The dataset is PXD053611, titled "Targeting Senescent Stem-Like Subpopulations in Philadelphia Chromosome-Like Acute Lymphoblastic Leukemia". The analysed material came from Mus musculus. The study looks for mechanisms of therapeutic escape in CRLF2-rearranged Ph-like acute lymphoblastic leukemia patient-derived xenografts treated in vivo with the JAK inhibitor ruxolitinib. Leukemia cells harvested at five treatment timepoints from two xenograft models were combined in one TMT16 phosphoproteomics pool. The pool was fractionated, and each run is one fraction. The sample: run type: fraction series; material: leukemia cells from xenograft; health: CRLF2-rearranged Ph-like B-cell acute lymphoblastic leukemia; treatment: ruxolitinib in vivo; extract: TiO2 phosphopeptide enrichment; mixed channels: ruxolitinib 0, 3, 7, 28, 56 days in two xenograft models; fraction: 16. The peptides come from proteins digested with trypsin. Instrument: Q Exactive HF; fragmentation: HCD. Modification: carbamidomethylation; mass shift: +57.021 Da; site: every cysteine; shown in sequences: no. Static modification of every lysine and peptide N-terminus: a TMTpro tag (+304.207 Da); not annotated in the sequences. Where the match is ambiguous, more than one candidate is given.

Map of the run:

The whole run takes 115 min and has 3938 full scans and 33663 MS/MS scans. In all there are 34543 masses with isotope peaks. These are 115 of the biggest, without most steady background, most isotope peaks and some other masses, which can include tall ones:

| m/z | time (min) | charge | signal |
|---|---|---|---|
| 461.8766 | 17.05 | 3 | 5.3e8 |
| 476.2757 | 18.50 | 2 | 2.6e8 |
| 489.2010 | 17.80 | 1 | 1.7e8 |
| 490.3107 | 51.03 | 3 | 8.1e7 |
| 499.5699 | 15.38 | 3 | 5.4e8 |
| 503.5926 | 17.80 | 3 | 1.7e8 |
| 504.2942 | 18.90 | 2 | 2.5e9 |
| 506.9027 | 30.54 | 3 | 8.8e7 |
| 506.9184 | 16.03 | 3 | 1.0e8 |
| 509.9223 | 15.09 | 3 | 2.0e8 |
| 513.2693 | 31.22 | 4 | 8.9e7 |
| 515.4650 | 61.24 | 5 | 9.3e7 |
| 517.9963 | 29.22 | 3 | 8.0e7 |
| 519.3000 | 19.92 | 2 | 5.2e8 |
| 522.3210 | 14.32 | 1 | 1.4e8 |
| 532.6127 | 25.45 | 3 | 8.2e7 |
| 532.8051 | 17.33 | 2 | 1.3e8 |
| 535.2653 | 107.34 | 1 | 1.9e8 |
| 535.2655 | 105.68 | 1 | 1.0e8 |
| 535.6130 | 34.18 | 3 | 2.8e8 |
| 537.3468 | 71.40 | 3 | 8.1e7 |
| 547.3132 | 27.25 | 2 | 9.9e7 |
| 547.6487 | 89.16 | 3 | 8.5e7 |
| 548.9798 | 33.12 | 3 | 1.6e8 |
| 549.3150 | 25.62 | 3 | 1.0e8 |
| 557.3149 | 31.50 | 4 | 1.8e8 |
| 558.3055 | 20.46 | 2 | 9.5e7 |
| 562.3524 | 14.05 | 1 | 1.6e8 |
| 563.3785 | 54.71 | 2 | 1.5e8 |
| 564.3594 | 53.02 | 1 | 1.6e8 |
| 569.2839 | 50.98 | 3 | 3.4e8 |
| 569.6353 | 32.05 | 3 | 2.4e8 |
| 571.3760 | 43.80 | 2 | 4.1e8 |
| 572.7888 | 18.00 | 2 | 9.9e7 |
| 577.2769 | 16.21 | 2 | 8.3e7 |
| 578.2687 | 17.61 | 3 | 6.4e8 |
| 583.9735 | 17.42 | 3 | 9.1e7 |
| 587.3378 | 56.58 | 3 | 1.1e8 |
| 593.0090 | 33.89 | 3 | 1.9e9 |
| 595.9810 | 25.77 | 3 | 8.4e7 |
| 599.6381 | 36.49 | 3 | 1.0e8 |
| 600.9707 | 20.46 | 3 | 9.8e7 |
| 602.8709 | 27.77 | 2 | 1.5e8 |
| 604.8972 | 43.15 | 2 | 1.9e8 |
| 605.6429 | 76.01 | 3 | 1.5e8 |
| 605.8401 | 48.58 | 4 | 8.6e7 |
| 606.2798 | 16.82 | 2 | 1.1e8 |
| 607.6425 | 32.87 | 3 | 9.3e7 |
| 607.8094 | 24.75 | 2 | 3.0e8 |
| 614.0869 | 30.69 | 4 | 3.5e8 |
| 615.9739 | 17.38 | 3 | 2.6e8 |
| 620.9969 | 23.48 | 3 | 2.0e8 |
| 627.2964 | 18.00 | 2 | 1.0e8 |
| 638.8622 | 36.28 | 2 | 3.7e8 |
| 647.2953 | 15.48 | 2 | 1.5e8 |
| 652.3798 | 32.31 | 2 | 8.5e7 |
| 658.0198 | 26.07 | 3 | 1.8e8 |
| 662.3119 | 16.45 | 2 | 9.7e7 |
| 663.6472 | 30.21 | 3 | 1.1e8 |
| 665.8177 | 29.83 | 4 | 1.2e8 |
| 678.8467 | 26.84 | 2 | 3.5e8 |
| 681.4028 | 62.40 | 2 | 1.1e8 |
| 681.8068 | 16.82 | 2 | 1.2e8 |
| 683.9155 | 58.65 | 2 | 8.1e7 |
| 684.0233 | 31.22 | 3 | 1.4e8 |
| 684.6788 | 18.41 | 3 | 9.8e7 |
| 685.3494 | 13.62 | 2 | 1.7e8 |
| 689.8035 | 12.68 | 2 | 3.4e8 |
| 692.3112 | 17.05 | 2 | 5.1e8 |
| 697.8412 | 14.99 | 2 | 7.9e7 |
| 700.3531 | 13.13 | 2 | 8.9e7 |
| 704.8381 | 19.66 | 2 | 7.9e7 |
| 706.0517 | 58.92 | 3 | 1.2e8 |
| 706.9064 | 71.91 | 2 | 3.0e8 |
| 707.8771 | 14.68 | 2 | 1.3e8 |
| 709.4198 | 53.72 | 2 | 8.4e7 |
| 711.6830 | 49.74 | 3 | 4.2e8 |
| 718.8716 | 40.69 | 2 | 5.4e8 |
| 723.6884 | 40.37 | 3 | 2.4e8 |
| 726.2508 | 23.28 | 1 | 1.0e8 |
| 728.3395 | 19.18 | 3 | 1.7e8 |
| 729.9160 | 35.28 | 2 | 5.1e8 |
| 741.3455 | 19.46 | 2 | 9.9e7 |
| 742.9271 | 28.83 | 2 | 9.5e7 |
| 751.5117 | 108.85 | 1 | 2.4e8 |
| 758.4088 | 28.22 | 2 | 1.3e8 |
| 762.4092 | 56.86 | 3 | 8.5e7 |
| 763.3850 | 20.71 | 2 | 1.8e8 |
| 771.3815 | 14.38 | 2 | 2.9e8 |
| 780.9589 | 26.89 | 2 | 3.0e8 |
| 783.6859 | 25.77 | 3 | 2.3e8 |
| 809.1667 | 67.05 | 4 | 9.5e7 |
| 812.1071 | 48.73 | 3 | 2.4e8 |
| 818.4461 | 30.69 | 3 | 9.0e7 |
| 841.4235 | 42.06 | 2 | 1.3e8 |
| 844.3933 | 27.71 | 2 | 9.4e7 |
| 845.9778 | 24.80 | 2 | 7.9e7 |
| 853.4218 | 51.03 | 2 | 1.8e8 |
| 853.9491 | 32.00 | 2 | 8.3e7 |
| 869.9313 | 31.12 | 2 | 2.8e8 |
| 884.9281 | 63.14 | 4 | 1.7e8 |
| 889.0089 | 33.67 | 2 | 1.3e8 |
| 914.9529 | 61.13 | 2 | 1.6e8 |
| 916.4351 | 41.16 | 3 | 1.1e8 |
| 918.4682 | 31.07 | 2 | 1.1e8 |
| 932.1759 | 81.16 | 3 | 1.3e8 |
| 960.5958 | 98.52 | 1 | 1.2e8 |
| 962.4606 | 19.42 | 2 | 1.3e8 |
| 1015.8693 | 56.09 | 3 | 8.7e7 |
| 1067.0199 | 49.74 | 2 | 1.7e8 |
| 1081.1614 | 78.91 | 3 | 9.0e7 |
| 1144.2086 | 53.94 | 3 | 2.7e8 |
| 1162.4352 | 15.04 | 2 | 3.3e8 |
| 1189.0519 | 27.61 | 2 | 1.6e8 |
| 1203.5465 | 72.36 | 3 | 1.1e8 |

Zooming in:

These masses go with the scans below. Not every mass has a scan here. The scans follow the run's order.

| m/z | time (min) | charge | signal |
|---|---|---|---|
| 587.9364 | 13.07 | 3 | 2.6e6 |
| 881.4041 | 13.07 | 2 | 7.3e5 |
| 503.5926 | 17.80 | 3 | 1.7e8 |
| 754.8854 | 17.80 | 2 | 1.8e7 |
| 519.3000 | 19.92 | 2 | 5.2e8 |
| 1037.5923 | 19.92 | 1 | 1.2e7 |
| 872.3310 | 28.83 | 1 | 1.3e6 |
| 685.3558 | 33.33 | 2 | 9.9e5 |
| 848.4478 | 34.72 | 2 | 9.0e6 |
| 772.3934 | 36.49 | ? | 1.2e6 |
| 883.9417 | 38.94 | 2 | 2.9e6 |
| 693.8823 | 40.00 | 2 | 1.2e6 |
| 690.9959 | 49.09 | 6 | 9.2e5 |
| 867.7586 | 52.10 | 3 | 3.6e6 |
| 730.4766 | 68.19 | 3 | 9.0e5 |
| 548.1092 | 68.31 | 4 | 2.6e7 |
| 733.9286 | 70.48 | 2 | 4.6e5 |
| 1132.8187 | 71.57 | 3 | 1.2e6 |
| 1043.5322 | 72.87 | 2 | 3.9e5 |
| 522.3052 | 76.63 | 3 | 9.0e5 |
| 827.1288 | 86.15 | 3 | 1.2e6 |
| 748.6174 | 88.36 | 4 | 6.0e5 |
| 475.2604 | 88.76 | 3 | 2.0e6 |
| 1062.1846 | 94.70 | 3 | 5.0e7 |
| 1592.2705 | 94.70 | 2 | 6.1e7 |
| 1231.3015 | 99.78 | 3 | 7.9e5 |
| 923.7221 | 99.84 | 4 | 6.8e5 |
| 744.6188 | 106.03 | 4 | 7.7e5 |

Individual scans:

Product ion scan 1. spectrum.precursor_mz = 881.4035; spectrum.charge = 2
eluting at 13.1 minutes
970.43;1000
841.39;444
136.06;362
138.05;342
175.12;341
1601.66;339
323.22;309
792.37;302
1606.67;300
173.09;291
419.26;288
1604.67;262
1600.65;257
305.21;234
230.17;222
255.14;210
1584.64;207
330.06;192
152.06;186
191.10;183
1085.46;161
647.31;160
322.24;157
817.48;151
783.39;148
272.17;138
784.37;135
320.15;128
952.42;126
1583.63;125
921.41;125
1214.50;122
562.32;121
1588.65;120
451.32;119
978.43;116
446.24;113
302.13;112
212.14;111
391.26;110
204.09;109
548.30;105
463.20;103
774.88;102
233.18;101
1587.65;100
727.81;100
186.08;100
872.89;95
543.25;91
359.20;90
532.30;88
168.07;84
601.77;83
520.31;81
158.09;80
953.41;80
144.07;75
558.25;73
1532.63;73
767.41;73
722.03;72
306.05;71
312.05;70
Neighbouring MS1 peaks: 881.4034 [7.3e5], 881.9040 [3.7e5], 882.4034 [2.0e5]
Fragment annotation: 175.12 y1 +R | 272.17 y2 +P | 359.20 y3 +S | 446.24 y4 +S | 647.31 y6 +SN | 784.37 y7 +H | 841.39 y8 +G | 970.43 y9 +E | 1085.46 y10 +D | 1214.50 y11 +E | 419.26 b1 +N | 548.30 b2 +E | 792.37 b4 +ED | 921.41 b5 +E | 978.43 b6 +G | 558.25 b7 2+ +H | 601.77 b8 2+ +S | 158.09 y1-NH3 | 255.14 y2-NH3 | 543.25 y5-NH3 | 952.42 y9-H2O | 953.41 y9-NH3 | 391.26 a1 | 520.31 a2 | 872.89 precursor-NH3 2+ | 305.21 tag ion
Ranking:
1) NEEDEGHSNSSPR - 99%

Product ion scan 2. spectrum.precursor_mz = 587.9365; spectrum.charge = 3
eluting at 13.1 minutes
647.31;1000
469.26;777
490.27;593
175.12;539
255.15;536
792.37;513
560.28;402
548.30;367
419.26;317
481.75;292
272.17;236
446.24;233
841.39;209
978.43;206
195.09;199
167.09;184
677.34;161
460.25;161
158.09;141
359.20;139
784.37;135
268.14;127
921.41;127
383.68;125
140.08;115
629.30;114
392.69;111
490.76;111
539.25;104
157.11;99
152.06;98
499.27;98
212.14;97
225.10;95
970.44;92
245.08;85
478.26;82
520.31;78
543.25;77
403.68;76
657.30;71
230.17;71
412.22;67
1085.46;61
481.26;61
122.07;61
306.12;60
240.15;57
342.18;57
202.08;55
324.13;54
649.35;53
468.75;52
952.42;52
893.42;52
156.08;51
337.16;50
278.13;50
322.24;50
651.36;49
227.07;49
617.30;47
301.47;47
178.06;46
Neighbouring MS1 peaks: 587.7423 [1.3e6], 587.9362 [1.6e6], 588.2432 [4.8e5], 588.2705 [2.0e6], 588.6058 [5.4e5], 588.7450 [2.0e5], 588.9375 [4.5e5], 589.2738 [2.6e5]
The same neutral mass as scan 1, at another charge and at about the same time. Recurring here: scan 1's y2, y3, y4, y6, y7, y8, y9 and y10.
Fragment annotation: 175.12 y1 +R | 272.17 y2 +P | 359.20 y3 +S | 446.24 y4 +S | 560.28 y5 +N | 647.31 y6 +S | 784.37 y7 +H | 392.69 y7 2+ | 841.39 y8 +G | 970.44 y9 +E | 1085.46 y10 +D | 419.26 b1 +N | 548.30 b2 +E | 677.34 b3 +E | 792.37 b4 +D | 921.41 b5 +E | 978.43 b6 +G | 157.11 y1-H2O | 158.09 y1-NH3 | 255.15 y2-NH3 | 342.18 y3-NH3 | 543.25 y5-NH3 | 629.30 y6-H2O | 383.68 y7-H2O 2+ | 952.42 y9-H2O | 520.31 a2 | 649.35 a3 | 893.42 a5 | 167.09 int. GH-CO | 195.09 int. GH | 202.08 int. SN | 225.10 int. HS | 227.07 int. ED-H2O | 245.08 int. ED | 306.12 int. EGH-H2O | 324.13 int. EGH
Ranking:
1) NEEDEGHSNSSPR - 99%

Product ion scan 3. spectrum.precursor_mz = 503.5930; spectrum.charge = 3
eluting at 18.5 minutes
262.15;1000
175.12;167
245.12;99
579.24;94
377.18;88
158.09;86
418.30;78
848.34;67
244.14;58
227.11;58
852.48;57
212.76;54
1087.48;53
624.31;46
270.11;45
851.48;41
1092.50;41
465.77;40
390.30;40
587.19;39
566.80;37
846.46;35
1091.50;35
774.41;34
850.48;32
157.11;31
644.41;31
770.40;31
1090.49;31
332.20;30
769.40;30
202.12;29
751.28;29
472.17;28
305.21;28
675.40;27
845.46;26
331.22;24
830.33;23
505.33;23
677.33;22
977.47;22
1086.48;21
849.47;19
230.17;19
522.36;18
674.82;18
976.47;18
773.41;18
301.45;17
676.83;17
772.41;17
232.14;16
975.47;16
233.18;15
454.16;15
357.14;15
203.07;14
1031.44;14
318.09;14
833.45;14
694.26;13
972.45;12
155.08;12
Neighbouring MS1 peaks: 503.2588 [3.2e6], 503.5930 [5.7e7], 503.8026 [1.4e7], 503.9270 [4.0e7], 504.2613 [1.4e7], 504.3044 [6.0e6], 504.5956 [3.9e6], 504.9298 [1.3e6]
Fragment annotation: 175.12 y1 +R | 262.15 y2 +S | 377.18 y3 +D | 579.24 y5 +SD | 694.26 y6 +D | 751.28 y7 +G | 848.34 y8 +P | 418.30 b1 +I | 505.33 b2 +S | 331.22 b3 2+ +R | 465.77 b6 2+ +PGD | 566.80 b8 2+ +SD | 624.31 b9 2+ +D | 157.11 y1-H2O | 158.09 y1-NH3 | 244.14 y2-H2O | 245.12 y2-NH3 | 830.33 y8-H2O | 644.41 b3-NH3 | 390.30 a1 | 155.08 int. PG | 203.07 int. DS | 270.11 int. PGD | 318.09 int. DSD | 357.14 int. PGDS | 472.17 int. PGDSD | 587.19 int. PGDSDD | 305.21 tag ion
Ranking:
1) ISRPGDSDDSR - 99%

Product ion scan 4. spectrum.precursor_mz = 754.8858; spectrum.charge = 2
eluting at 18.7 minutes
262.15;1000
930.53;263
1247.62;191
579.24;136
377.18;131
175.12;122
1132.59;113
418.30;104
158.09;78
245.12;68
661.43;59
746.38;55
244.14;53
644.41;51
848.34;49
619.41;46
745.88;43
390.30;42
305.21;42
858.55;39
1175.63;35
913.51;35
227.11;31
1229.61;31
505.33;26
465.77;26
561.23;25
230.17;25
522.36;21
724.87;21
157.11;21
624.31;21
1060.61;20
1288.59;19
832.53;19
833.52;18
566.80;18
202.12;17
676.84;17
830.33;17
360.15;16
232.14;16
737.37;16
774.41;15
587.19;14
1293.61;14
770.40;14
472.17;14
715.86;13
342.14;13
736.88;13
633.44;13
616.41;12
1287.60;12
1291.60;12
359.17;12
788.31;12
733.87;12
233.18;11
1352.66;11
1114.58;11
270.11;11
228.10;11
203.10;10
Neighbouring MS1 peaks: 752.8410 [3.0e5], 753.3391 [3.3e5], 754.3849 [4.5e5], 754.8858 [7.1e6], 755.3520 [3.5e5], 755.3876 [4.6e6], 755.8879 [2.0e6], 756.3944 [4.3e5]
The same neutral mass as scan 3, in a different charge state and at about the same time. Recurring here: scan 3's b6 2+, b8 2+, b9 2+, y1, y2, y3, y5 and y8.
Fragment annotation: 175.12 y1 +R | 262.15 y2 +S | 377.18 y3 +D | 579.24 y5 +SD | 848.34 y8 +PGD | 418.30 b1 +I | 505.33 b2 +S | 661.43 b3 +R | 930.53 b6 +PGD | 465.77 b6 2+ | 1132.59 b8 +SD | 566.80 b8 2+ | 1247.62 b9 +D | 624.31 b9 2+ | 157.11 y1-H2O | 158.09 y1-NH3 | 244.14 y2-H2O | 245.12 y2-NH3 | 359.17 y3-H2O | 360.15 y3-NH3 | 561.23 y5-H2O | 830.33 y8-H2O | 644.41 b3-NH3 | 913.51 b6-NH3 | 1114.58 b8-H2O | 1229.61 b9-H2O | 390.30 a1 | 633.44 a3 | 745.88 precursor-H2O 2+ | 746.38 precursor-NH3 2+ | 270.11 int. PGD | 472.17 int. PGDSD | 587.19 int. PGDSDD | 305.21 tag ion
Ranking:
1) ISRPGDSDDSR - 99%

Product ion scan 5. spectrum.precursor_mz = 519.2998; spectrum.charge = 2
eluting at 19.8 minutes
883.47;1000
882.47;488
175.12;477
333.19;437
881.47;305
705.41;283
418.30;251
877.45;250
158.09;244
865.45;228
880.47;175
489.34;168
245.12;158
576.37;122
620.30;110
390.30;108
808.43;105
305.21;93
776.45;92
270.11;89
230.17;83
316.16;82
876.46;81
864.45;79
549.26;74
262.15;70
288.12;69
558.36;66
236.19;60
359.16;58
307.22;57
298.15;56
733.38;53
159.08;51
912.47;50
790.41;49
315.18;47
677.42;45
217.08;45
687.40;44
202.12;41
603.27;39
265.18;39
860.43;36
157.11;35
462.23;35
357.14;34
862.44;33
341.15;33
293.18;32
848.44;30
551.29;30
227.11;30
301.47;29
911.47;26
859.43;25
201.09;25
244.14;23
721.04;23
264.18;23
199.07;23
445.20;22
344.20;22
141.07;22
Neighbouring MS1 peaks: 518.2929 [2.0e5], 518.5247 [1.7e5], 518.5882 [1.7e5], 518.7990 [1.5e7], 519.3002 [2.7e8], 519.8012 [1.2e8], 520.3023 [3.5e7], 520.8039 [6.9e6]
Fragment annotation: 175.12 y1 +R | 262.15 y2 +S | 333.19 y3 +A | 462.23 y4 +E | 549.26 y5 +S | 620.30 y6 +A | 418.30 b1 +I | 489.34 b2 +A | 576.37 b3 +S | 705.41 b4 +E | 776.45 b5 +A | 157.11 y1-H2O | 158.09 y1-NH3 | 244.14 y2-H2O | 245.12 y2-NH3 | 315.18 y3-H2O | 316.16 y3-NH3 | 445.20 y4-NH3 | 603.27 y6-NH3 | 558.36 b3-H2O | 687.40 b4-H2O | 390.30 a1 | 677.42 a4 | 141.07 int. AS-H2O | 159.08 int. AS | 199.07 int. SE-H2O | 201.09 int. EA | 217.08 int. SE | 270.11 int. ASE-H2O | 288.12 int. ASE | 359.16 int. ASEA | 305.21 tag ion
Ranking:
1) IASEASR - 99%

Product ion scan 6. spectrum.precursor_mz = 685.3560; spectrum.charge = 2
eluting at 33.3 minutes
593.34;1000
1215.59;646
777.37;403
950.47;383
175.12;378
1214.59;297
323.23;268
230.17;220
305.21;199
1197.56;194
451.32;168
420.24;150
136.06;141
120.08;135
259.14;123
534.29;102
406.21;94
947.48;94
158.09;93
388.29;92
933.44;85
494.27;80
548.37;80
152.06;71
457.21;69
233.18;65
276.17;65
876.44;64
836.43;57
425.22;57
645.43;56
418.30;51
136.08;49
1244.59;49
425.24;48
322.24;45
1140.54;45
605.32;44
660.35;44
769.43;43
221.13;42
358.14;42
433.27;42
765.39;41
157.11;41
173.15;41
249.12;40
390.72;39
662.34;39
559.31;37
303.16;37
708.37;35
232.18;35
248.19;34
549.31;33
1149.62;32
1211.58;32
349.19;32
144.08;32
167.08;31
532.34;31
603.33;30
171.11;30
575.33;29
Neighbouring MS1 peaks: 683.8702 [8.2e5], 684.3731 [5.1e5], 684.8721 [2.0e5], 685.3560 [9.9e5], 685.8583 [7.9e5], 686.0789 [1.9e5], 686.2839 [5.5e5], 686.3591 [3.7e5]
Fragment annotation: 175.12 y1 +R | 276.17 y2 +T | 494.27 y4 +AF | 593.34 y5 +V | 708.37 y6 +D | 765.39 y7 +G | 836.43 y8 +A | 950.47 y9 +N | 420.24 b1 +D | 534.29 b2 +N | 605.32 b3 +A | 662.34 b4 +G | 777.37 b5 +D | 876.44 b6 +V | 947.48 b7 +A | 157.11 y1-H2O | 158.09 y1-NH3 | 259.14 y2-NH3 | 406.21 y3-NH3 | 575.33 y5-H2O | 933.44 y9-NH3 | 171.11 int. VA | 221.13 int. FT-CO | 249.12 int. FT | 358.14 int. NAGD | 120.08 immonium F | 305.21 tag ion
Ranking:
1) DNAGDVAFTR - 99%

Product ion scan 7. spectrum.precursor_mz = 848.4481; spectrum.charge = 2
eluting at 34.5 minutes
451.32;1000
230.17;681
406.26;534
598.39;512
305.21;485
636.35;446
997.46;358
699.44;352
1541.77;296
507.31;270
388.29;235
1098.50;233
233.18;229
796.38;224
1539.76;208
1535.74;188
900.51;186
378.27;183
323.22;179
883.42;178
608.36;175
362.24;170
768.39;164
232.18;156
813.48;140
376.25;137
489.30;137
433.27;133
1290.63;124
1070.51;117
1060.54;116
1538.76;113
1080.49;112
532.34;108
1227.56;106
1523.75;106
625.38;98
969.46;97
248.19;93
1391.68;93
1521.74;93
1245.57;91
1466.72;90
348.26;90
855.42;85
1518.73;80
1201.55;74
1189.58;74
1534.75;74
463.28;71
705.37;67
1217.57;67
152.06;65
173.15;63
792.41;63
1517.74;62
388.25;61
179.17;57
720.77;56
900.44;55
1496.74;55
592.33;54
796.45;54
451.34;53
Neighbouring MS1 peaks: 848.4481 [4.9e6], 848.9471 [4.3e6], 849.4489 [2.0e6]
Fragment annotation: 451.32 y1 +K | 598.39 y2 +F | 699.44 y3 +T | 813.48 y4 +N | 900.51 y5 +S | 1060.54 y6 +C | 1189.58 y7 +E | 1290.63 y8 +T | 406.26 b1 +T | 507.31 b2 +T | 636.35 b3 +E | 796.38 b4 +C | 883.42 b5 +S | 997.46 b6 +N | 1098.50 b7 +T | 1245.57 b8 +F | 796.45 y4-NH3 | 489.30 b2-H2O | 1080.49 b7-H2O | 1227.56 b8-H2O | 378.27 a1 | 608.36 a3 | 768.39 a4 | 855.42 a5 | 969.46 a6 | 1070.51 a7 | 1217.57 a8 | 305.21 tag ion
Ranking:
1) TTECSNTFK - 99%

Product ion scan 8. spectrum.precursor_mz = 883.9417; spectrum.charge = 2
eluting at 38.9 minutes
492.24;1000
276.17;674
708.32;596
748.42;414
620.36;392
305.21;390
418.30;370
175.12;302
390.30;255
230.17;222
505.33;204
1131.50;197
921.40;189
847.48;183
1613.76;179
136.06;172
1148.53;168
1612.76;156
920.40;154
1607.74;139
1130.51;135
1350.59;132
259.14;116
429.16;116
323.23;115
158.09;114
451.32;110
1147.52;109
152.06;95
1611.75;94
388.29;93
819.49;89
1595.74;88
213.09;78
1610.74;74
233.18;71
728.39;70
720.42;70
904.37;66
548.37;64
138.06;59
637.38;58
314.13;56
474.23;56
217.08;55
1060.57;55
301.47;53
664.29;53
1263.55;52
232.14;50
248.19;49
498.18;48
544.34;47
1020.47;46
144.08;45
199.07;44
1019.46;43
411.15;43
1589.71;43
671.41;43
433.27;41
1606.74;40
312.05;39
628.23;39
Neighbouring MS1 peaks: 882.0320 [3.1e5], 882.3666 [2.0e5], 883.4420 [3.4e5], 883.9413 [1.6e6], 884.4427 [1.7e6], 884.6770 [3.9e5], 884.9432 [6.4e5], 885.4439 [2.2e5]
Fragment annotation: 175.12 y1 +R | 276.17 y2 +T | 492.24 y4 +SE | 708.32 y6 +TD | 920.40 y8 +PD | 1019.46 y9 +V | 1147.52 y10 +Q | 418.30 b1 +L | 505.33 b2 +S | 620.36 b3 +D | 748.42 b4 +Q | 847.48 b5 +V | 158.09 y1-NH3 | 259.14 y2-NH3 | 474.23 y4-H2O | 390.30 a1 | 720.42 a4 | 819.49 a5 | 199.07 int. DT-H2O | 213.09 int. PD | 217.08 int. DT | 314.13 int. PDT | 429.16 int. PDTD | 305.21 tag ion | 1020.47 y9 isotope
Ranking:
1) LSDQVPDTDSETR - 99%

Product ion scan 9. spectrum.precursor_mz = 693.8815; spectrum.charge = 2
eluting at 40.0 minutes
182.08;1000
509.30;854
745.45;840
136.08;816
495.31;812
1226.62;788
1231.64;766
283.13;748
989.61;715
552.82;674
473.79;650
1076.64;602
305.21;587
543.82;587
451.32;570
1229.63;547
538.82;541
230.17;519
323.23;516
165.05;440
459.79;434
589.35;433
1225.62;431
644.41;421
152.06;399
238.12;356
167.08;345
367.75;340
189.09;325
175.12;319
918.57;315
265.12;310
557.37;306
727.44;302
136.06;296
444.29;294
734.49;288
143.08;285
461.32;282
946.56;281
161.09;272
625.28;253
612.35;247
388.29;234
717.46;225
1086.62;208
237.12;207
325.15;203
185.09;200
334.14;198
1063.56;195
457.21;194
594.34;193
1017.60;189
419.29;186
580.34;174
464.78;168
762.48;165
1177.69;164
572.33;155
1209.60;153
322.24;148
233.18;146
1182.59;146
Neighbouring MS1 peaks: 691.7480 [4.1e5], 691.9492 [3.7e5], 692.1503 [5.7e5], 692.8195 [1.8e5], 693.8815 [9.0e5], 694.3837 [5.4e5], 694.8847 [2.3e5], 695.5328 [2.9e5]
Fragment annotation: 182.08 y1 +Y | 283.13 y2 +T | 625.28 y6 | 461.32 b1 +R | 762.48 b4 +LST | 946.56 b6 +PS | 473.79 b6 2+ | 1017.60 b7 +A | 509.30 b7 2+ | 552.82 b8 2+ +S | 265.12 y2-H2O | 557.37 b2-NH3 | 644.41 b3-NH3 | 745.45 b4-NH3 | 464.78 b6-H2O 2+ | 1086.62 b8-H2O | 543.82 b8-H2O 2+ | 594.34 b9-H2O 2+ | 734.49 a4 | 918.57 a6 | 989.61 a7 | 136.08 immonium Y | 305.21 tag ion
Ranking:
1) RLSTPSASTY - 99%

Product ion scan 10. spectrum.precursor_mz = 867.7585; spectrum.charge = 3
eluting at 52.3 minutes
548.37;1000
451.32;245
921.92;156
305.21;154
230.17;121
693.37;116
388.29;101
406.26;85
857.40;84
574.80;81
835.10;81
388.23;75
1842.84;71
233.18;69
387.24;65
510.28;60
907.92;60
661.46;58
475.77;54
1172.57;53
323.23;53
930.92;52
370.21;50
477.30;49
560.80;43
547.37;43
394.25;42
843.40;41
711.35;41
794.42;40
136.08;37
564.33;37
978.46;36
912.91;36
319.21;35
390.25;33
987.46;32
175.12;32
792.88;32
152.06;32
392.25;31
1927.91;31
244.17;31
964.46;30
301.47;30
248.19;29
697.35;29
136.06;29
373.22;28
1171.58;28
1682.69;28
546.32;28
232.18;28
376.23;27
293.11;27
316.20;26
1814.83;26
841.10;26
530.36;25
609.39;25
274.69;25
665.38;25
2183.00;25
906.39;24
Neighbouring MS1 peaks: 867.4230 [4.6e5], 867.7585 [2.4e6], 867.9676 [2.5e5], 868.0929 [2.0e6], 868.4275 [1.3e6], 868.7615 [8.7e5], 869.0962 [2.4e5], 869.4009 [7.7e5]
Fragment annotation: 451.32 y1 +K | 548.37 y2 +P | 274.69 y2 2+ | 661.46 y3 +I | 406.26 b1 +T | 477.30 b2 +A | 564.33 b3 +S | 693.37 b4 +E | 794.42 b5 +T | 475.77 b6 2+ +R | 906.39 b13 2+ | 530.36 y2-H2O | 387.24 y4-NH3 2+ | 546.32 b3-H2O | 510.28 b7-H3PO4 2+ | 574.80 b8-H3PO4 2+ | 711.35 b11-H3PO4 2+ | 792.88 b12-H3PO4 2+ | 857.40 b13-H3PO4 2+ | 1842.84 b14-H3PO4 | 921.92 b14-H3PO4 2+ | 978.46 b15-H3PO4 2+ | 665.38 a4 | 835.10 precursor-H3PO4 3+ | 293.11 int. EY | 136.08 immonium Y | 305.21 tag ion
Ranking:
1) TASETRS[+79.9663]EGSEYEEIPK - 98%

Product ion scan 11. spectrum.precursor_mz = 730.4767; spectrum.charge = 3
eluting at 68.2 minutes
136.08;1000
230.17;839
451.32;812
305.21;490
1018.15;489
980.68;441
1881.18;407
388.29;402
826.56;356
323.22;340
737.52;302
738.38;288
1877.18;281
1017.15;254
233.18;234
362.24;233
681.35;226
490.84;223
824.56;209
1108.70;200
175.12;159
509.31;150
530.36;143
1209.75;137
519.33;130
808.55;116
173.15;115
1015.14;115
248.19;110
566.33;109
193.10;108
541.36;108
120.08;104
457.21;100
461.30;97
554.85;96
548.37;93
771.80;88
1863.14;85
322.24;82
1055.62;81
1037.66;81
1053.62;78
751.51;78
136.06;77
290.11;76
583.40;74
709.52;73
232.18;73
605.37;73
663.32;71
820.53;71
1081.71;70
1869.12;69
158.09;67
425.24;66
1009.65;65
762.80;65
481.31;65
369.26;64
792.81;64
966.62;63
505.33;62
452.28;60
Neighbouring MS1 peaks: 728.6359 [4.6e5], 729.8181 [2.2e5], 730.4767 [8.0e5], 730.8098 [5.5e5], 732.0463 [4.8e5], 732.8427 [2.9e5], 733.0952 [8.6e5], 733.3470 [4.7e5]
Fragment annotation: 451.32 y1 +K | 980.68 y3 +PK | 490.84 y3 2+ | 1081.71 y4 +T | 541.36 y4 2+ | 737.52 b1 +K | 369.26 b1 2+ | 808.55 b2 +A | 966.62 b4 +TG | 1037.66 b5 +A | 519.33 b5 2+ | 1108.70 b6 +A | 554.85 b6 2+ | 1209.75 b7 +T | 605.37 b7 2+ | 709.52 a1 | 305.21 tag ion
Ranking:
1) KATGAATPKK - 99%

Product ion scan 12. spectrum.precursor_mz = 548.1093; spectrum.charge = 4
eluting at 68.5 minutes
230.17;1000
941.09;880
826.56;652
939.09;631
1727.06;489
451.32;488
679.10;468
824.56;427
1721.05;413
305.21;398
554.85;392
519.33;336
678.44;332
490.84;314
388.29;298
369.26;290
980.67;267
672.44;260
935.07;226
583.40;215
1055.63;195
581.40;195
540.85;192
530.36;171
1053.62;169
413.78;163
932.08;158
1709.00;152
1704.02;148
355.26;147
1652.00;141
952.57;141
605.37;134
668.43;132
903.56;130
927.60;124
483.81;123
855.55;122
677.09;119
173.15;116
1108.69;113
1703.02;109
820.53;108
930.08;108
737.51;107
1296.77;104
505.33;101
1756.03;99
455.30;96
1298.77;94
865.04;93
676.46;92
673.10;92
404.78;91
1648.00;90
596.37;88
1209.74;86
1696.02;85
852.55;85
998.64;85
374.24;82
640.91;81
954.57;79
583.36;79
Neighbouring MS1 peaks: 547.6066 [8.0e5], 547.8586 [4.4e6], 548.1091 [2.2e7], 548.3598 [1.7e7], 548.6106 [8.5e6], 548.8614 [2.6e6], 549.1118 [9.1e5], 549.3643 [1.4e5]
The same neutral mass as scan 11, in a different charge state and at about the same time. Recurring here: that scan's b5 2+, b6, b6 2+, b7, b7 2+, y1, y3 and y3 2+.
Fragment annotation: 451.32 y1 +K | 980.67 y3 +PK | 490.84 y3 2+ | 640.91 y7 2+ | 737.51 b1 +K | 369.26 b1 2+ | 404.78 b2 2+ +A | 455.30 b3 2+ +T | 483.81 b4 2+ +G | 519.33 b5 2+ +A | 1108.69 b6 +A | 554.85 b6 2+ | 1209.74 b7 +T | 605.37 b7 2+ | 596.37 b7-H2O 2+ | 305.21 tag ion
Ranking:
1) KATGAATPKK - 99%

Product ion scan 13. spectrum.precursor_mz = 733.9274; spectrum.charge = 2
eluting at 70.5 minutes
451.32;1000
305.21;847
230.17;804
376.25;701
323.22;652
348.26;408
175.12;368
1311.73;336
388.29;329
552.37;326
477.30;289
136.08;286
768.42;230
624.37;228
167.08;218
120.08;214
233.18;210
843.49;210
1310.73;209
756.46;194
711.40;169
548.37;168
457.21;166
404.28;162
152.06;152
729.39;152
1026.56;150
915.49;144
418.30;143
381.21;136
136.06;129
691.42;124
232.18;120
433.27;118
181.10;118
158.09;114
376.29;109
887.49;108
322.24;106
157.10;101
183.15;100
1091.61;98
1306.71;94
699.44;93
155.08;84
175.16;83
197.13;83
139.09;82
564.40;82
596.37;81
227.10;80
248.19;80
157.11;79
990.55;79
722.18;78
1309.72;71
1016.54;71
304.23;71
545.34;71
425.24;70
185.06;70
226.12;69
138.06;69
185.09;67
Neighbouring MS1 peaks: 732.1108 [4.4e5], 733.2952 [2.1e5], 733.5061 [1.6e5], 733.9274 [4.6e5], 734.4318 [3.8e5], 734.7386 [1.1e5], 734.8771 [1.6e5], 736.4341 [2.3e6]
Fragment annotation: 451.32 y1 +K | 552.37 y2 +T | 699.44 y3 +F | 756.46 y4 +G | 843.49 y5 +S | 990.55 y6 +F | 1091.61 y7 +T | 376.25 b1 +A | 477.30 b2 +T | 624.37 b3 +F | 711.40 b4 +S | 768.42 b5 +G | 915.49 b6 +F | 1016.54 b7 +T | 348.26 a1 | 596.37 a3 | 887.49 a6 | 120.08 immonium F | 305.21 tag ion
Ranking:
1) ATFSGFTK - 99%

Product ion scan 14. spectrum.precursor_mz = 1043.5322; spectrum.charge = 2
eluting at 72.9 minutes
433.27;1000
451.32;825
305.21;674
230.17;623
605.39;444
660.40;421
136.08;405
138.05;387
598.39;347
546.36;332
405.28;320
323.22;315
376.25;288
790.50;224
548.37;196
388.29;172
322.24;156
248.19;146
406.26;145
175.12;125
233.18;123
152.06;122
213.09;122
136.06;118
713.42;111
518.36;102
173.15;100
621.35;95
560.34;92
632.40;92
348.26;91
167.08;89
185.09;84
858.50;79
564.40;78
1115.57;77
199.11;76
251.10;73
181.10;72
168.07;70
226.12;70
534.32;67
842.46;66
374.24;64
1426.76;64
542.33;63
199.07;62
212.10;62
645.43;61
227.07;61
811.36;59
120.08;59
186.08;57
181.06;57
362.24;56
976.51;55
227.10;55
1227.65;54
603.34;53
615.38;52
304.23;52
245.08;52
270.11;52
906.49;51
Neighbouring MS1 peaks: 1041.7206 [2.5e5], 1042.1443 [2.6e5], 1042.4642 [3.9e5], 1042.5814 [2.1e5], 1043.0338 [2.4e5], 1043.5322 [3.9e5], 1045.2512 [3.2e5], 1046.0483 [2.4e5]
Fragment annotation: 451.32 y1 +K | 605.39 y3 +PG | 406.26 b1 +T | 621.35 b3 +SQ | 906.49 b6 +LGD | 603.34 b3-H2O | 120.08 immonium F | 136.08 immonium Y | 305.21 tag ion
Ranking:
1) TSQLGDS[+79.9663]PFYPGK via the M+1 peak - 40%
2) anything else - 60%

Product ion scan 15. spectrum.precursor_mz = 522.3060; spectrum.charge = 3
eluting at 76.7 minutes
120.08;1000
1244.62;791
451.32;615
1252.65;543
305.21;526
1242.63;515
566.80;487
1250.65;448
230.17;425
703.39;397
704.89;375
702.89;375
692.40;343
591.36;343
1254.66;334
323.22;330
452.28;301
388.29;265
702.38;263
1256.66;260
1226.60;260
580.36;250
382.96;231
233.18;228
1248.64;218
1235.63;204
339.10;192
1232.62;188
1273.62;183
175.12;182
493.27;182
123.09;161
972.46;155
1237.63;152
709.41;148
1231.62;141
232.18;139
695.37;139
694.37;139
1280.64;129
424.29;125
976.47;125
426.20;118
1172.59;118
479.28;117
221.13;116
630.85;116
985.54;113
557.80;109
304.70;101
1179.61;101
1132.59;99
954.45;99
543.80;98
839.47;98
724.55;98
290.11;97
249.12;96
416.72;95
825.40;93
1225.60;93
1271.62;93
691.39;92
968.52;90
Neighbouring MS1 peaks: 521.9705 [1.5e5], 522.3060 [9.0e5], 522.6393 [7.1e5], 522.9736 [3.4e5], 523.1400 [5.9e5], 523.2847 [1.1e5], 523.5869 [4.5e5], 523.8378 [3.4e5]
Fragment annotation: 451.32 y1 +K | 580.36 y2 +E | 709.41 y3 +E | 452.28 b1 +F | 304.70 b2 2+ +R | 985.54 b5 +TFE | 493.27 b5 2+ | 557.80 b6 2+ +E | 691.39 y3-H2O | 591.36 b2-NH3 | 692.40 b3-NH3 | 839.47 b4-NH3 | 968.52 b5-NH3 | 424.29 a1 | 120.08 immonium F | 305.21 tag ion
Ranking:
1) FRTFEEK - 98%

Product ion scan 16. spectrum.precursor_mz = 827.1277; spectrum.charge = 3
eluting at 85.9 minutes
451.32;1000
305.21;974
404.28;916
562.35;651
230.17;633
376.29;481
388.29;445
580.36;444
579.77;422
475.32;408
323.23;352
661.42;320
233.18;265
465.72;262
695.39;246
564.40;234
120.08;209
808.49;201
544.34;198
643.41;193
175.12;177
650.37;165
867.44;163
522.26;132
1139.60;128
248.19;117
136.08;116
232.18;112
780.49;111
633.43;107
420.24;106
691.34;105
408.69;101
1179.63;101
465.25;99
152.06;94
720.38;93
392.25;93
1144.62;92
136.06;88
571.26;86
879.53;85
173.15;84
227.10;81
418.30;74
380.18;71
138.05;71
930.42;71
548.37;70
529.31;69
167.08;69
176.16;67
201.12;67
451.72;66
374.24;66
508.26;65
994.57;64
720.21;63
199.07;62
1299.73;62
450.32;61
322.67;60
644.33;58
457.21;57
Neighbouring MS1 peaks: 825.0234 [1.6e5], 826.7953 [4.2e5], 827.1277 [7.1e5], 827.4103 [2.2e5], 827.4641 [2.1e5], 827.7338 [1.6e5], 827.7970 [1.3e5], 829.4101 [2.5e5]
Fragment annotation: 451.32 y1 +K | 580.36 y2 +E | 695.39 y3 +D | 867.44 y5 +GD | 1299.73 y6 +K | 650.37 y6 2+ | 404.28 b1 +V | 475.32 b2 +A | 562.35 b3 +S | 661.42 b4 +V | 808.49 b5 +F | 879.53 b6 +A | 1179.63 b9 +NAD | 544.34 b3-H2O | 643.41 b4-H2O | 376.29 a1 | 633.43 a4 | 780.49 a5 | 720.38 int. DKGD | 120.08 immonium F | 305.21 tag ion
Ranking:
1) VASVFANADKGDDEK via the M+1 peak - 99%

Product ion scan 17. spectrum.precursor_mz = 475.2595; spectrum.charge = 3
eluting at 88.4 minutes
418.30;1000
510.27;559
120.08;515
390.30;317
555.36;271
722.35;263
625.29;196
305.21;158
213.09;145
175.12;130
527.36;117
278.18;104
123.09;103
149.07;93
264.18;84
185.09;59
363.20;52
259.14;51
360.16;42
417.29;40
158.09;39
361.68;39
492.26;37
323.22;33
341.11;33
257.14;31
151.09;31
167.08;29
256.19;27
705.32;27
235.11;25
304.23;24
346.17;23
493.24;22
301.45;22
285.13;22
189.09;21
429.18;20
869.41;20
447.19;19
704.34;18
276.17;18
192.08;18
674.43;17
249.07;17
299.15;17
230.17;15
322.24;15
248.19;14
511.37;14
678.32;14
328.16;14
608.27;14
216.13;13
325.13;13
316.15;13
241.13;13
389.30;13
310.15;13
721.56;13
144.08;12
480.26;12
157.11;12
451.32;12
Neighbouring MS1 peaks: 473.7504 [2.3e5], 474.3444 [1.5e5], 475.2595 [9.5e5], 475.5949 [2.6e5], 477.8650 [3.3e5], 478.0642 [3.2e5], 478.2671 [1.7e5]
Fragment annotation: 175.12 y1 +R | 276.17 y2 +T | 363.20 y3 +S | 510.27 y4 +F | 625.29 y5 +D | 722.35 y6 +P | 361.68 y6 2+ | 869.41 y7 +F | 418.30 b1 +I | 555.36 b2 +H | 278.18 b2 2+ | 157.11 y1-H2O | 158.09 y1-NH3 | 259.14 y2-NH3 | 346.17 y3-NH3 | 492.26 y4-H2O | 493.24 y4-NH3 | 608.27 y5-NH3 | 704.34 y6-H2O | 705.32 y6-NH3 | 390.30 a1 | 527.36 a2 | 674.43 a3 | 185.09 int. PD-CO | 189.09 int. ST | 213.09 int. PD | 235.11 int. FS | 257.14 int. HF-CO | 285.13 int. HF | 360.16 int. FPD | 447.19 int. PDFS | 120.08 immonium F | 305.21 tag ion
Ranking:
1) IHFPDFSTR - 99%

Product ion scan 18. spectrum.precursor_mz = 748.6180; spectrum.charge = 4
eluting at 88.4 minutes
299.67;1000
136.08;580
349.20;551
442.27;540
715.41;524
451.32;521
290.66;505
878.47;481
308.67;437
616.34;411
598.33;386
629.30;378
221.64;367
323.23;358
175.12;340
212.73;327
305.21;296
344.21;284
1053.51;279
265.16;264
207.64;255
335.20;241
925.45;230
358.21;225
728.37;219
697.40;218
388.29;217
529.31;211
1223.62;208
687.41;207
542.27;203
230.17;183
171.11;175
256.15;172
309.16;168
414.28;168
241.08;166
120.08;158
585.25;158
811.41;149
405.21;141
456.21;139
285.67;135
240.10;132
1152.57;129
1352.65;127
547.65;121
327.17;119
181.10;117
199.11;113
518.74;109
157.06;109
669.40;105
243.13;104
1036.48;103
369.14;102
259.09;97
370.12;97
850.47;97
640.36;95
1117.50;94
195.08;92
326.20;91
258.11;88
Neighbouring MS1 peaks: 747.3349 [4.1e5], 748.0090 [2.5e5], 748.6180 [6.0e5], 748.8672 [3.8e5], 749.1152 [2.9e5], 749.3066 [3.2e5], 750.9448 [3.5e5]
Fragment annotation: 175.12 y1 +R | 405.21 y3 +TE | 542.27 y4 +H | 629.30 y5 +S | 728.37 y6 +V | 1117.50 y9 +QNM[+15.9949] | 442.27 b1 +H | 221.64 b1 2+ | 529.31 b2 +S | 265.16 b2 2+ | 616.34 b3 +S | 308.67 b3 2+ | 715.41 b4 +V | 358.21 b4 2+ | 878.47 b5 +Y | 811.41 y7-CH4SO | 925.45 y8-CH4SO | 1053.51 y9-CH4SO | 1152.57 y10-CH4SO | 1223.62 y11-CH4SO | 1352.65 y12-CH4SO | 256.15 b2-H2O 2+ | 598.33 b3-H2O | 299.67 b3-H2O 2+ | 697.40 b4-H2O | 349.20 b4-H2O 2+ | 414.28 a1 | 687.41 a4 | 850.47 a5 | 171.11 int. AV | 181.10 int. PT-H2O | 199.11 int. PT | 240.10 int. QE-H2O | 241.08 int. EE-H2O | 243.13 int. EL | 258.11 int. QE | 259.09 int. EE | 309.16 int. PTQ-H2O | 327.17 int. PTQ | 456.21 int. PTQE | 585.25 int. PTQEE | 136.08 immonium Y | 305.21 tag ion
Ranking:
1) HSSVYPTQEELEAVQNM[+15.9949]VSHTER - 99%

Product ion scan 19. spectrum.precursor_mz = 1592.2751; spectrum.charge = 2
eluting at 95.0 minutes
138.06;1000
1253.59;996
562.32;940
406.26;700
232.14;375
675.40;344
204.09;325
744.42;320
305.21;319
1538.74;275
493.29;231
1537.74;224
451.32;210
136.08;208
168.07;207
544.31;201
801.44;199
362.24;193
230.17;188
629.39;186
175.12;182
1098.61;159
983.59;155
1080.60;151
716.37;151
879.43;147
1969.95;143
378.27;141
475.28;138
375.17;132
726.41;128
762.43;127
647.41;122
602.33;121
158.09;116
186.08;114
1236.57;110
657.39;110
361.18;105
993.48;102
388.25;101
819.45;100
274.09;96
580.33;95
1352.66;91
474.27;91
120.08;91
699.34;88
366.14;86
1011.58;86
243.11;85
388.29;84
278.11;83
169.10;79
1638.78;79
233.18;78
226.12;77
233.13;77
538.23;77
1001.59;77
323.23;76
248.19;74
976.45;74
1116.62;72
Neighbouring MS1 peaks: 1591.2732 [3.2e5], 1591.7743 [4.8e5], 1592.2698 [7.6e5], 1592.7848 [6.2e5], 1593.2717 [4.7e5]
Fragment annotation: 175.12 y1 +R | 232.14 y2 +G | 361.18 y3 +E | 474.27 y4 +L | 602.33 y5 +Q | 716.37 y6 +N | 879.43 y7 +Y | 993.48 y8 +N | 1253.59 y10 +PY | 1352.66 y11 +V | 1537.74 y13 +GQ | 1638.78 y14 +T | 1969.95 y17 +PAY | 406.26 b1 +T | 493.29 b2 +S | 580.33 b3 +S | 158.09 y1-NH3 | 699.34 y6-NH3 | 976.45 y8-NH3 | 1236.57 y10-NH3 | 475.28 b2-H2O | 562.32 b3-H2O | 675.40 b4-H2O | 762.43 b5-H3PO4 | 819.45 b6-H3PO4 | 1116.62 b9-H3PO4 | 378.27 a1 | 169.10 int. PA | 243.11 int. NQ | 278.11 int. YN | 375.17 int. PYN | 538.23 int. PYNY | 136.08 immonium Y | 305.21 tag ion | 1538.74 y13 isotope
Ranking:
1) TSSIS[+79.9663]GPLSPAYTGQVPYNYNQLEGR - 50%
2) TSSISGPLS[+79.9663]PAYTGQVPYNYNQLEGR - 40%
3) TSS[+79.9663]ISGPLSPAYTGQVPYNYNQLEGR - 5%
The fragments leave the site open.

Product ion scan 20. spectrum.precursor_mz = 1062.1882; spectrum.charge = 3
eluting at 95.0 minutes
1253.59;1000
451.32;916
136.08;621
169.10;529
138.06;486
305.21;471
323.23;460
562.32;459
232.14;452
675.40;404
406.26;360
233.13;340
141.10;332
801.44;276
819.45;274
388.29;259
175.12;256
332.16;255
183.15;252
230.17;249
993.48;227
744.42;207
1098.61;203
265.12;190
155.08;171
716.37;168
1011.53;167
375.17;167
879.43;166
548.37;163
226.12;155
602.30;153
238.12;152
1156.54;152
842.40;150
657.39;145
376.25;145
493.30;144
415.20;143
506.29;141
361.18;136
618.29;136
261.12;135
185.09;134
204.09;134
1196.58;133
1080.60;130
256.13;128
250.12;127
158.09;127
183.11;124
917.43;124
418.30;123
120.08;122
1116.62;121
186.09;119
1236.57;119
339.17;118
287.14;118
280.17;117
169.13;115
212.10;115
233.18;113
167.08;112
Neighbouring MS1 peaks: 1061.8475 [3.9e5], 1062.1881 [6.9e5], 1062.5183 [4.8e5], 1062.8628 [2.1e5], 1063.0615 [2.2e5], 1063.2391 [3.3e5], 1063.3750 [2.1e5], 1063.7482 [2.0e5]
Fragment annotation: 175.12 y1 +R | 232.14 y2 +G | 361.18 y3 +E | 716.37 y6 +NQL | 879.43 y7 +Y | 993.48 y8 +N | 1156.54 y9 +Y | 1253.59 y10 +P | 406.26 b1 +T | 493.30 b2 +S | 917.43 b6 | 158.09 y1-NH3 | 1236.57 y10-NH3 | 618.29 y10-H2O 2+ | 562.32 b3-H3PO4 | 675.40 b4-H3PO4 | 842.40 b5-H2O | 819.45 b6-H3PO4 | 1116.62 b9-H3PO4 | 1196.58 b9-H2O | 238.12 int. SPA-H2O | 256.13 int. SPA | 287.14 int. TGQ | 332.16 int. PAY | 375.17 int. PYN | 136.08 immonium Y | 305.21 tag ion
Ranking:
1) TSS[+79.9663]ISGPLSPAYTGQVPYNYNQLEGR via the M+1 peak - 90%

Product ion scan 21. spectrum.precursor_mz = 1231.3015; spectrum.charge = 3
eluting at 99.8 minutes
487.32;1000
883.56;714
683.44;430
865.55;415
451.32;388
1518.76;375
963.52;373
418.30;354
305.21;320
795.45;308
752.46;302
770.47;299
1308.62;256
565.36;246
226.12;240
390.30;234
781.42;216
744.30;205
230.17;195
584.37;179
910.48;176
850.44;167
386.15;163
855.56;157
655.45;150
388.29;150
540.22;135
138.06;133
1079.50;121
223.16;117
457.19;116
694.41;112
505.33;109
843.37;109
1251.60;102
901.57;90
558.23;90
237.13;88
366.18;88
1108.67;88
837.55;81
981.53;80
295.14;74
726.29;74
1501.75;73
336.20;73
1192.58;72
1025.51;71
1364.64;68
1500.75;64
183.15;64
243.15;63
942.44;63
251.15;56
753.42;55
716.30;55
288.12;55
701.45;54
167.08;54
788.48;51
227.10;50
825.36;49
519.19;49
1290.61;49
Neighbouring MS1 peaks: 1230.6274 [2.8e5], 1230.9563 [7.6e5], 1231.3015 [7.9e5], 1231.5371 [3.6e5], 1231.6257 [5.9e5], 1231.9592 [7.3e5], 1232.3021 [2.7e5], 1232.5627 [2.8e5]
Fragment annotation: 451.32 y1 +K | 565.36 y2 +N | 694.41 y3 +E | 795.45 y4 +T | 910.48 y5 +D | 1025.51 y6 +D | 1251.60 y8 +PE | 1308.62 y9 +G | 1518.76 y11 +PI | 418.30 b1 +I | 781.42 b4 +S[+79.9663]PV | 981.53 b6 +SL | 1290.61 y9-H2O | 1500.75 y11-H2O | 1501.75 y11-NH3 | 487.32 b2-H3PO4 | 584.37 b3-H3PO4 | 683.44 b4-H3PO4 | 770.47 b5-H3PO4 | 850.44 b5-H2O | 883.56 b6-H3PO4 | 963.52 b6-H2O | 1108.67 b8-H3PO4 | 390.30 a1 | 753.42 a4 | 223.16 int. HI-CO | 226.12 int. PQ | 227.10 int. PE | 237.13 int. VH | 251.15 int. HI | 288.12 int. TGE | 336.20 int. VVH | 386.15 int. PQC | 457.19 int. PQCA | 558.23 int. PQCAT | 305.21 tag ion
Ranking:
1) IS[+79.9663]PVSLPQCATGEVVHIPIGPEDDTENK via the M+1 peak - 90%

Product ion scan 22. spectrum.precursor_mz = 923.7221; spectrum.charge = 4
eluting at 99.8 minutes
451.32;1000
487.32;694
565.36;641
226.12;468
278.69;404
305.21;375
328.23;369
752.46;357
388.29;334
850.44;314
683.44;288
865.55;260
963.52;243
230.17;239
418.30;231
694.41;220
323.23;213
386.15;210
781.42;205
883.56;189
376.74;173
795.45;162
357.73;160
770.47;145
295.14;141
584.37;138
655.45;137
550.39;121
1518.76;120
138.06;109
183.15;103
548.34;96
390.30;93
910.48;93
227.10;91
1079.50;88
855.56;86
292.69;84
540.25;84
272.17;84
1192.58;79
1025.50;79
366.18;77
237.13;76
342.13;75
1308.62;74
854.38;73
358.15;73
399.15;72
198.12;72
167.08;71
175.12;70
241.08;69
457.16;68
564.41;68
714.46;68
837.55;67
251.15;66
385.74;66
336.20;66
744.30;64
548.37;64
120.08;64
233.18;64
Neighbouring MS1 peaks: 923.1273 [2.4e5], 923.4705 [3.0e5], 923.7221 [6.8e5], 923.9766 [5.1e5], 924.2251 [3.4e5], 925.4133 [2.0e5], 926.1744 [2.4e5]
Fragment annotation: 451.32 y1 +K | 565.36 y2 +N | 694.41 y3 +E | 795.45 y4 +T | 910.48 y5 +D | 1025.50 y6 +D | 1308.62 y9 +GPE | 1518.76 y11 +PI | 418.30 b1 +I | 781.42 b4 +S[+79.9663]PV | 548.34 y2-NH3 | 487.32 b2-H3PO4 | 584.37 b3-H3PO4 | 683.44 b4-H3PO4 | 770.47 b5-H3PO4 | 850.44 b5-H2O | 883.56 b6-H3PO4 | 963.52 b6-H2O | 390.30 a1 | 198.12 int. PQ-CO | 226.12 int. PQ | 227.10 int. PE | 237.13 int. VH | 251.15 int. HI | 336.20 int. VVH | 342.13 int. PED | 386.15 int. PQC | 399.15 int. GPED | 457.16 int. PEDD | 305.21 tag ion
Ranking:
1) IS[+79.9663]PVSLPQCATGEVVHIPIGPEDDTENK via the M+1 peak - 98%

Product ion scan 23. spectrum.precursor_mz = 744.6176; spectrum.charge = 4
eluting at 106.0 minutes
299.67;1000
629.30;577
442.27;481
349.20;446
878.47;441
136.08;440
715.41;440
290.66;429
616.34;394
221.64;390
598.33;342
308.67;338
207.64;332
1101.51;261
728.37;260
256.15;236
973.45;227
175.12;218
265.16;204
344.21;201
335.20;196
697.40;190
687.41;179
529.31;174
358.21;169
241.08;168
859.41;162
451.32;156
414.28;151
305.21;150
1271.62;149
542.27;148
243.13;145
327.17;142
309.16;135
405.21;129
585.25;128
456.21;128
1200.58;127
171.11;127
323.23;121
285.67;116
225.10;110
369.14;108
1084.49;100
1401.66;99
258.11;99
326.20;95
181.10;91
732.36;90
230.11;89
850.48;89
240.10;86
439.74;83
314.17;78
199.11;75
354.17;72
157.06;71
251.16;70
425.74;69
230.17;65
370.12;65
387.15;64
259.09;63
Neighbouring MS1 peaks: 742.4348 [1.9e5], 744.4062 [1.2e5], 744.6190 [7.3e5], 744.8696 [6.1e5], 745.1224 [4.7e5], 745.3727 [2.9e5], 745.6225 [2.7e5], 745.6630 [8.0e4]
Against scan 18, the neutral mass is about 16.00 Da lighter. Recurring here: scan 18's b4, b4 2+, b5, y1, y3, y4, y5 and y6. Moved by the same mass: scan 18's y9 to 1101.51.
Fragment annotation: 175.12 y1 +R | 405.21 y3 +TE | 542.27 y4 +H | 629.30 y5 +S | 728.37 y6 +V | 859.41 y7 +M | 973.45 y8 +N | 1101.51 y9 +Q | 1200.58 y10 +V | 1271.62 y11 +A | 442.27 b1 +H | 221.64 b1 2+ | 529.31 b2 +S | 265.16 b2 2+ | 616.34 b3 +S | 308.67 b3 2+ | 715.41 b4 +V | 358.21 b4 2+ | 878.47 b5 +Y | 439.74 b5 2+ | 1084.49 y9-NH3 | 256.15 b2-H2O 2+ | 598.33 b3-H2O | 299.67 b3-H2O 2+ | 697.40 b4-H2O | 349.20 b4-H2O 2+ | 414.28 a1 | 687.41 a4 | 850.48 a5 | 171.11 int. AV | 181.10 int. PT-H2O | 199.11 int. PT | 225.10 int. SH | 230.11 int. TQ | 240.10 int. QE-H2O | 241.08 int. EE-H2O | 243.13 int. EL | 258.11 int. QE | 259.09 int. EE | 309.16 int. PTQ-H2O | 314.17 int. LEA | 327.17 int. PTQ | 369.14 int. QEE-H2O | 387.15 int. QEE | 456.21 int. PTQE | 585.25 int. PTQEE | 136.08 immonium Y | 305.21 tag ion
Ranking:
1) HSSVYPTQEELEAVQNMVSHTER - 99%

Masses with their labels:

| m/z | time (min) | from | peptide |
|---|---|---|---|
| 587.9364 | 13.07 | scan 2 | NEEDEGHSNSSPR |
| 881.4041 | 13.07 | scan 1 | NEEDEGHSNSSPR |
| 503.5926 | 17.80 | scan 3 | ISRPGDSDDSR |
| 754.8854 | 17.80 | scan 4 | ISRPGDSDDSR |
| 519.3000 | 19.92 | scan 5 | IASEASR |
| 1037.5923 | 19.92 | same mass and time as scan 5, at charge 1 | IASEASR |
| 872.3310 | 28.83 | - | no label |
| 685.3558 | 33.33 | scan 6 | DNAGDVAFTR |
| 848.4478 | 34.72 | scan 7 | TTECSNTFK |
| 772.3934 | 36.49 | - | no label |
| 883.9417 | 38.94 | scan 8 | LSDQVPDTDSETR |
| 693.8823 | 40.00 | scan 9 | RLSTPSASTY |
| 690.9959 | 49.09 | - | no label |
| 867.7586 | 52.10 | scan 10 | TASETRS[+79.9663]EGSEYEEIPK |
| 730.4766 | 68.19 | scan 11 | KATGAATPKK |
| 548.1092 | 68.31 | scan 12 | KATGAATPKK |
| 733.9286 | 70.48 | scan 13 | ATFSGFTK |
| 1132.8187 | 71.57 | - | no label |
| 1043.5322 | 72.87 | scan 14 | TSQLGDS[+79.9663]PFYPGK via the M+1 peak (only a guess) |
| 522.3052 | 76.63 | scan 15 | FRTFEEK |
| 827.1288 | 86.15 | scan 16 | VASVFANADKGDDEK via the M+1 peak |
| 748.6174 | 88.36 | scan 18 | HSSVYPTQEELEAVQNM[+15.9949]VSHTER |
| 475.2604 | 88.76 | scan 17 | IHFPDFSTR |
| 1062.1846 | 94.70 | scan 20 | TSS[+79.9663]ISGPLSPAYTGQVPYNYNQLEGR via the M+1 peak |
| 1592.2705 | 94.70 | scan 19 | TSSIS[+79.9663]GPLSPAYTGQVPYNYNQLEGR (site uncertain) |
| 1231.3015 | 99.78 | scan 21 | IS[+79.9663]PVSLPQCATGEVVHIPIGPEDDTENK via the M+1 peak |
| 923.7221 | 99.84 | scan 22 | IS[+79.9663]PVSLPQCATGEVVHIPIGPEDDTENK via the M+1 peak |
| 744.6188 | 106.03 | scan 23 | HSSVYPTQEELEAVQNMVSHTER |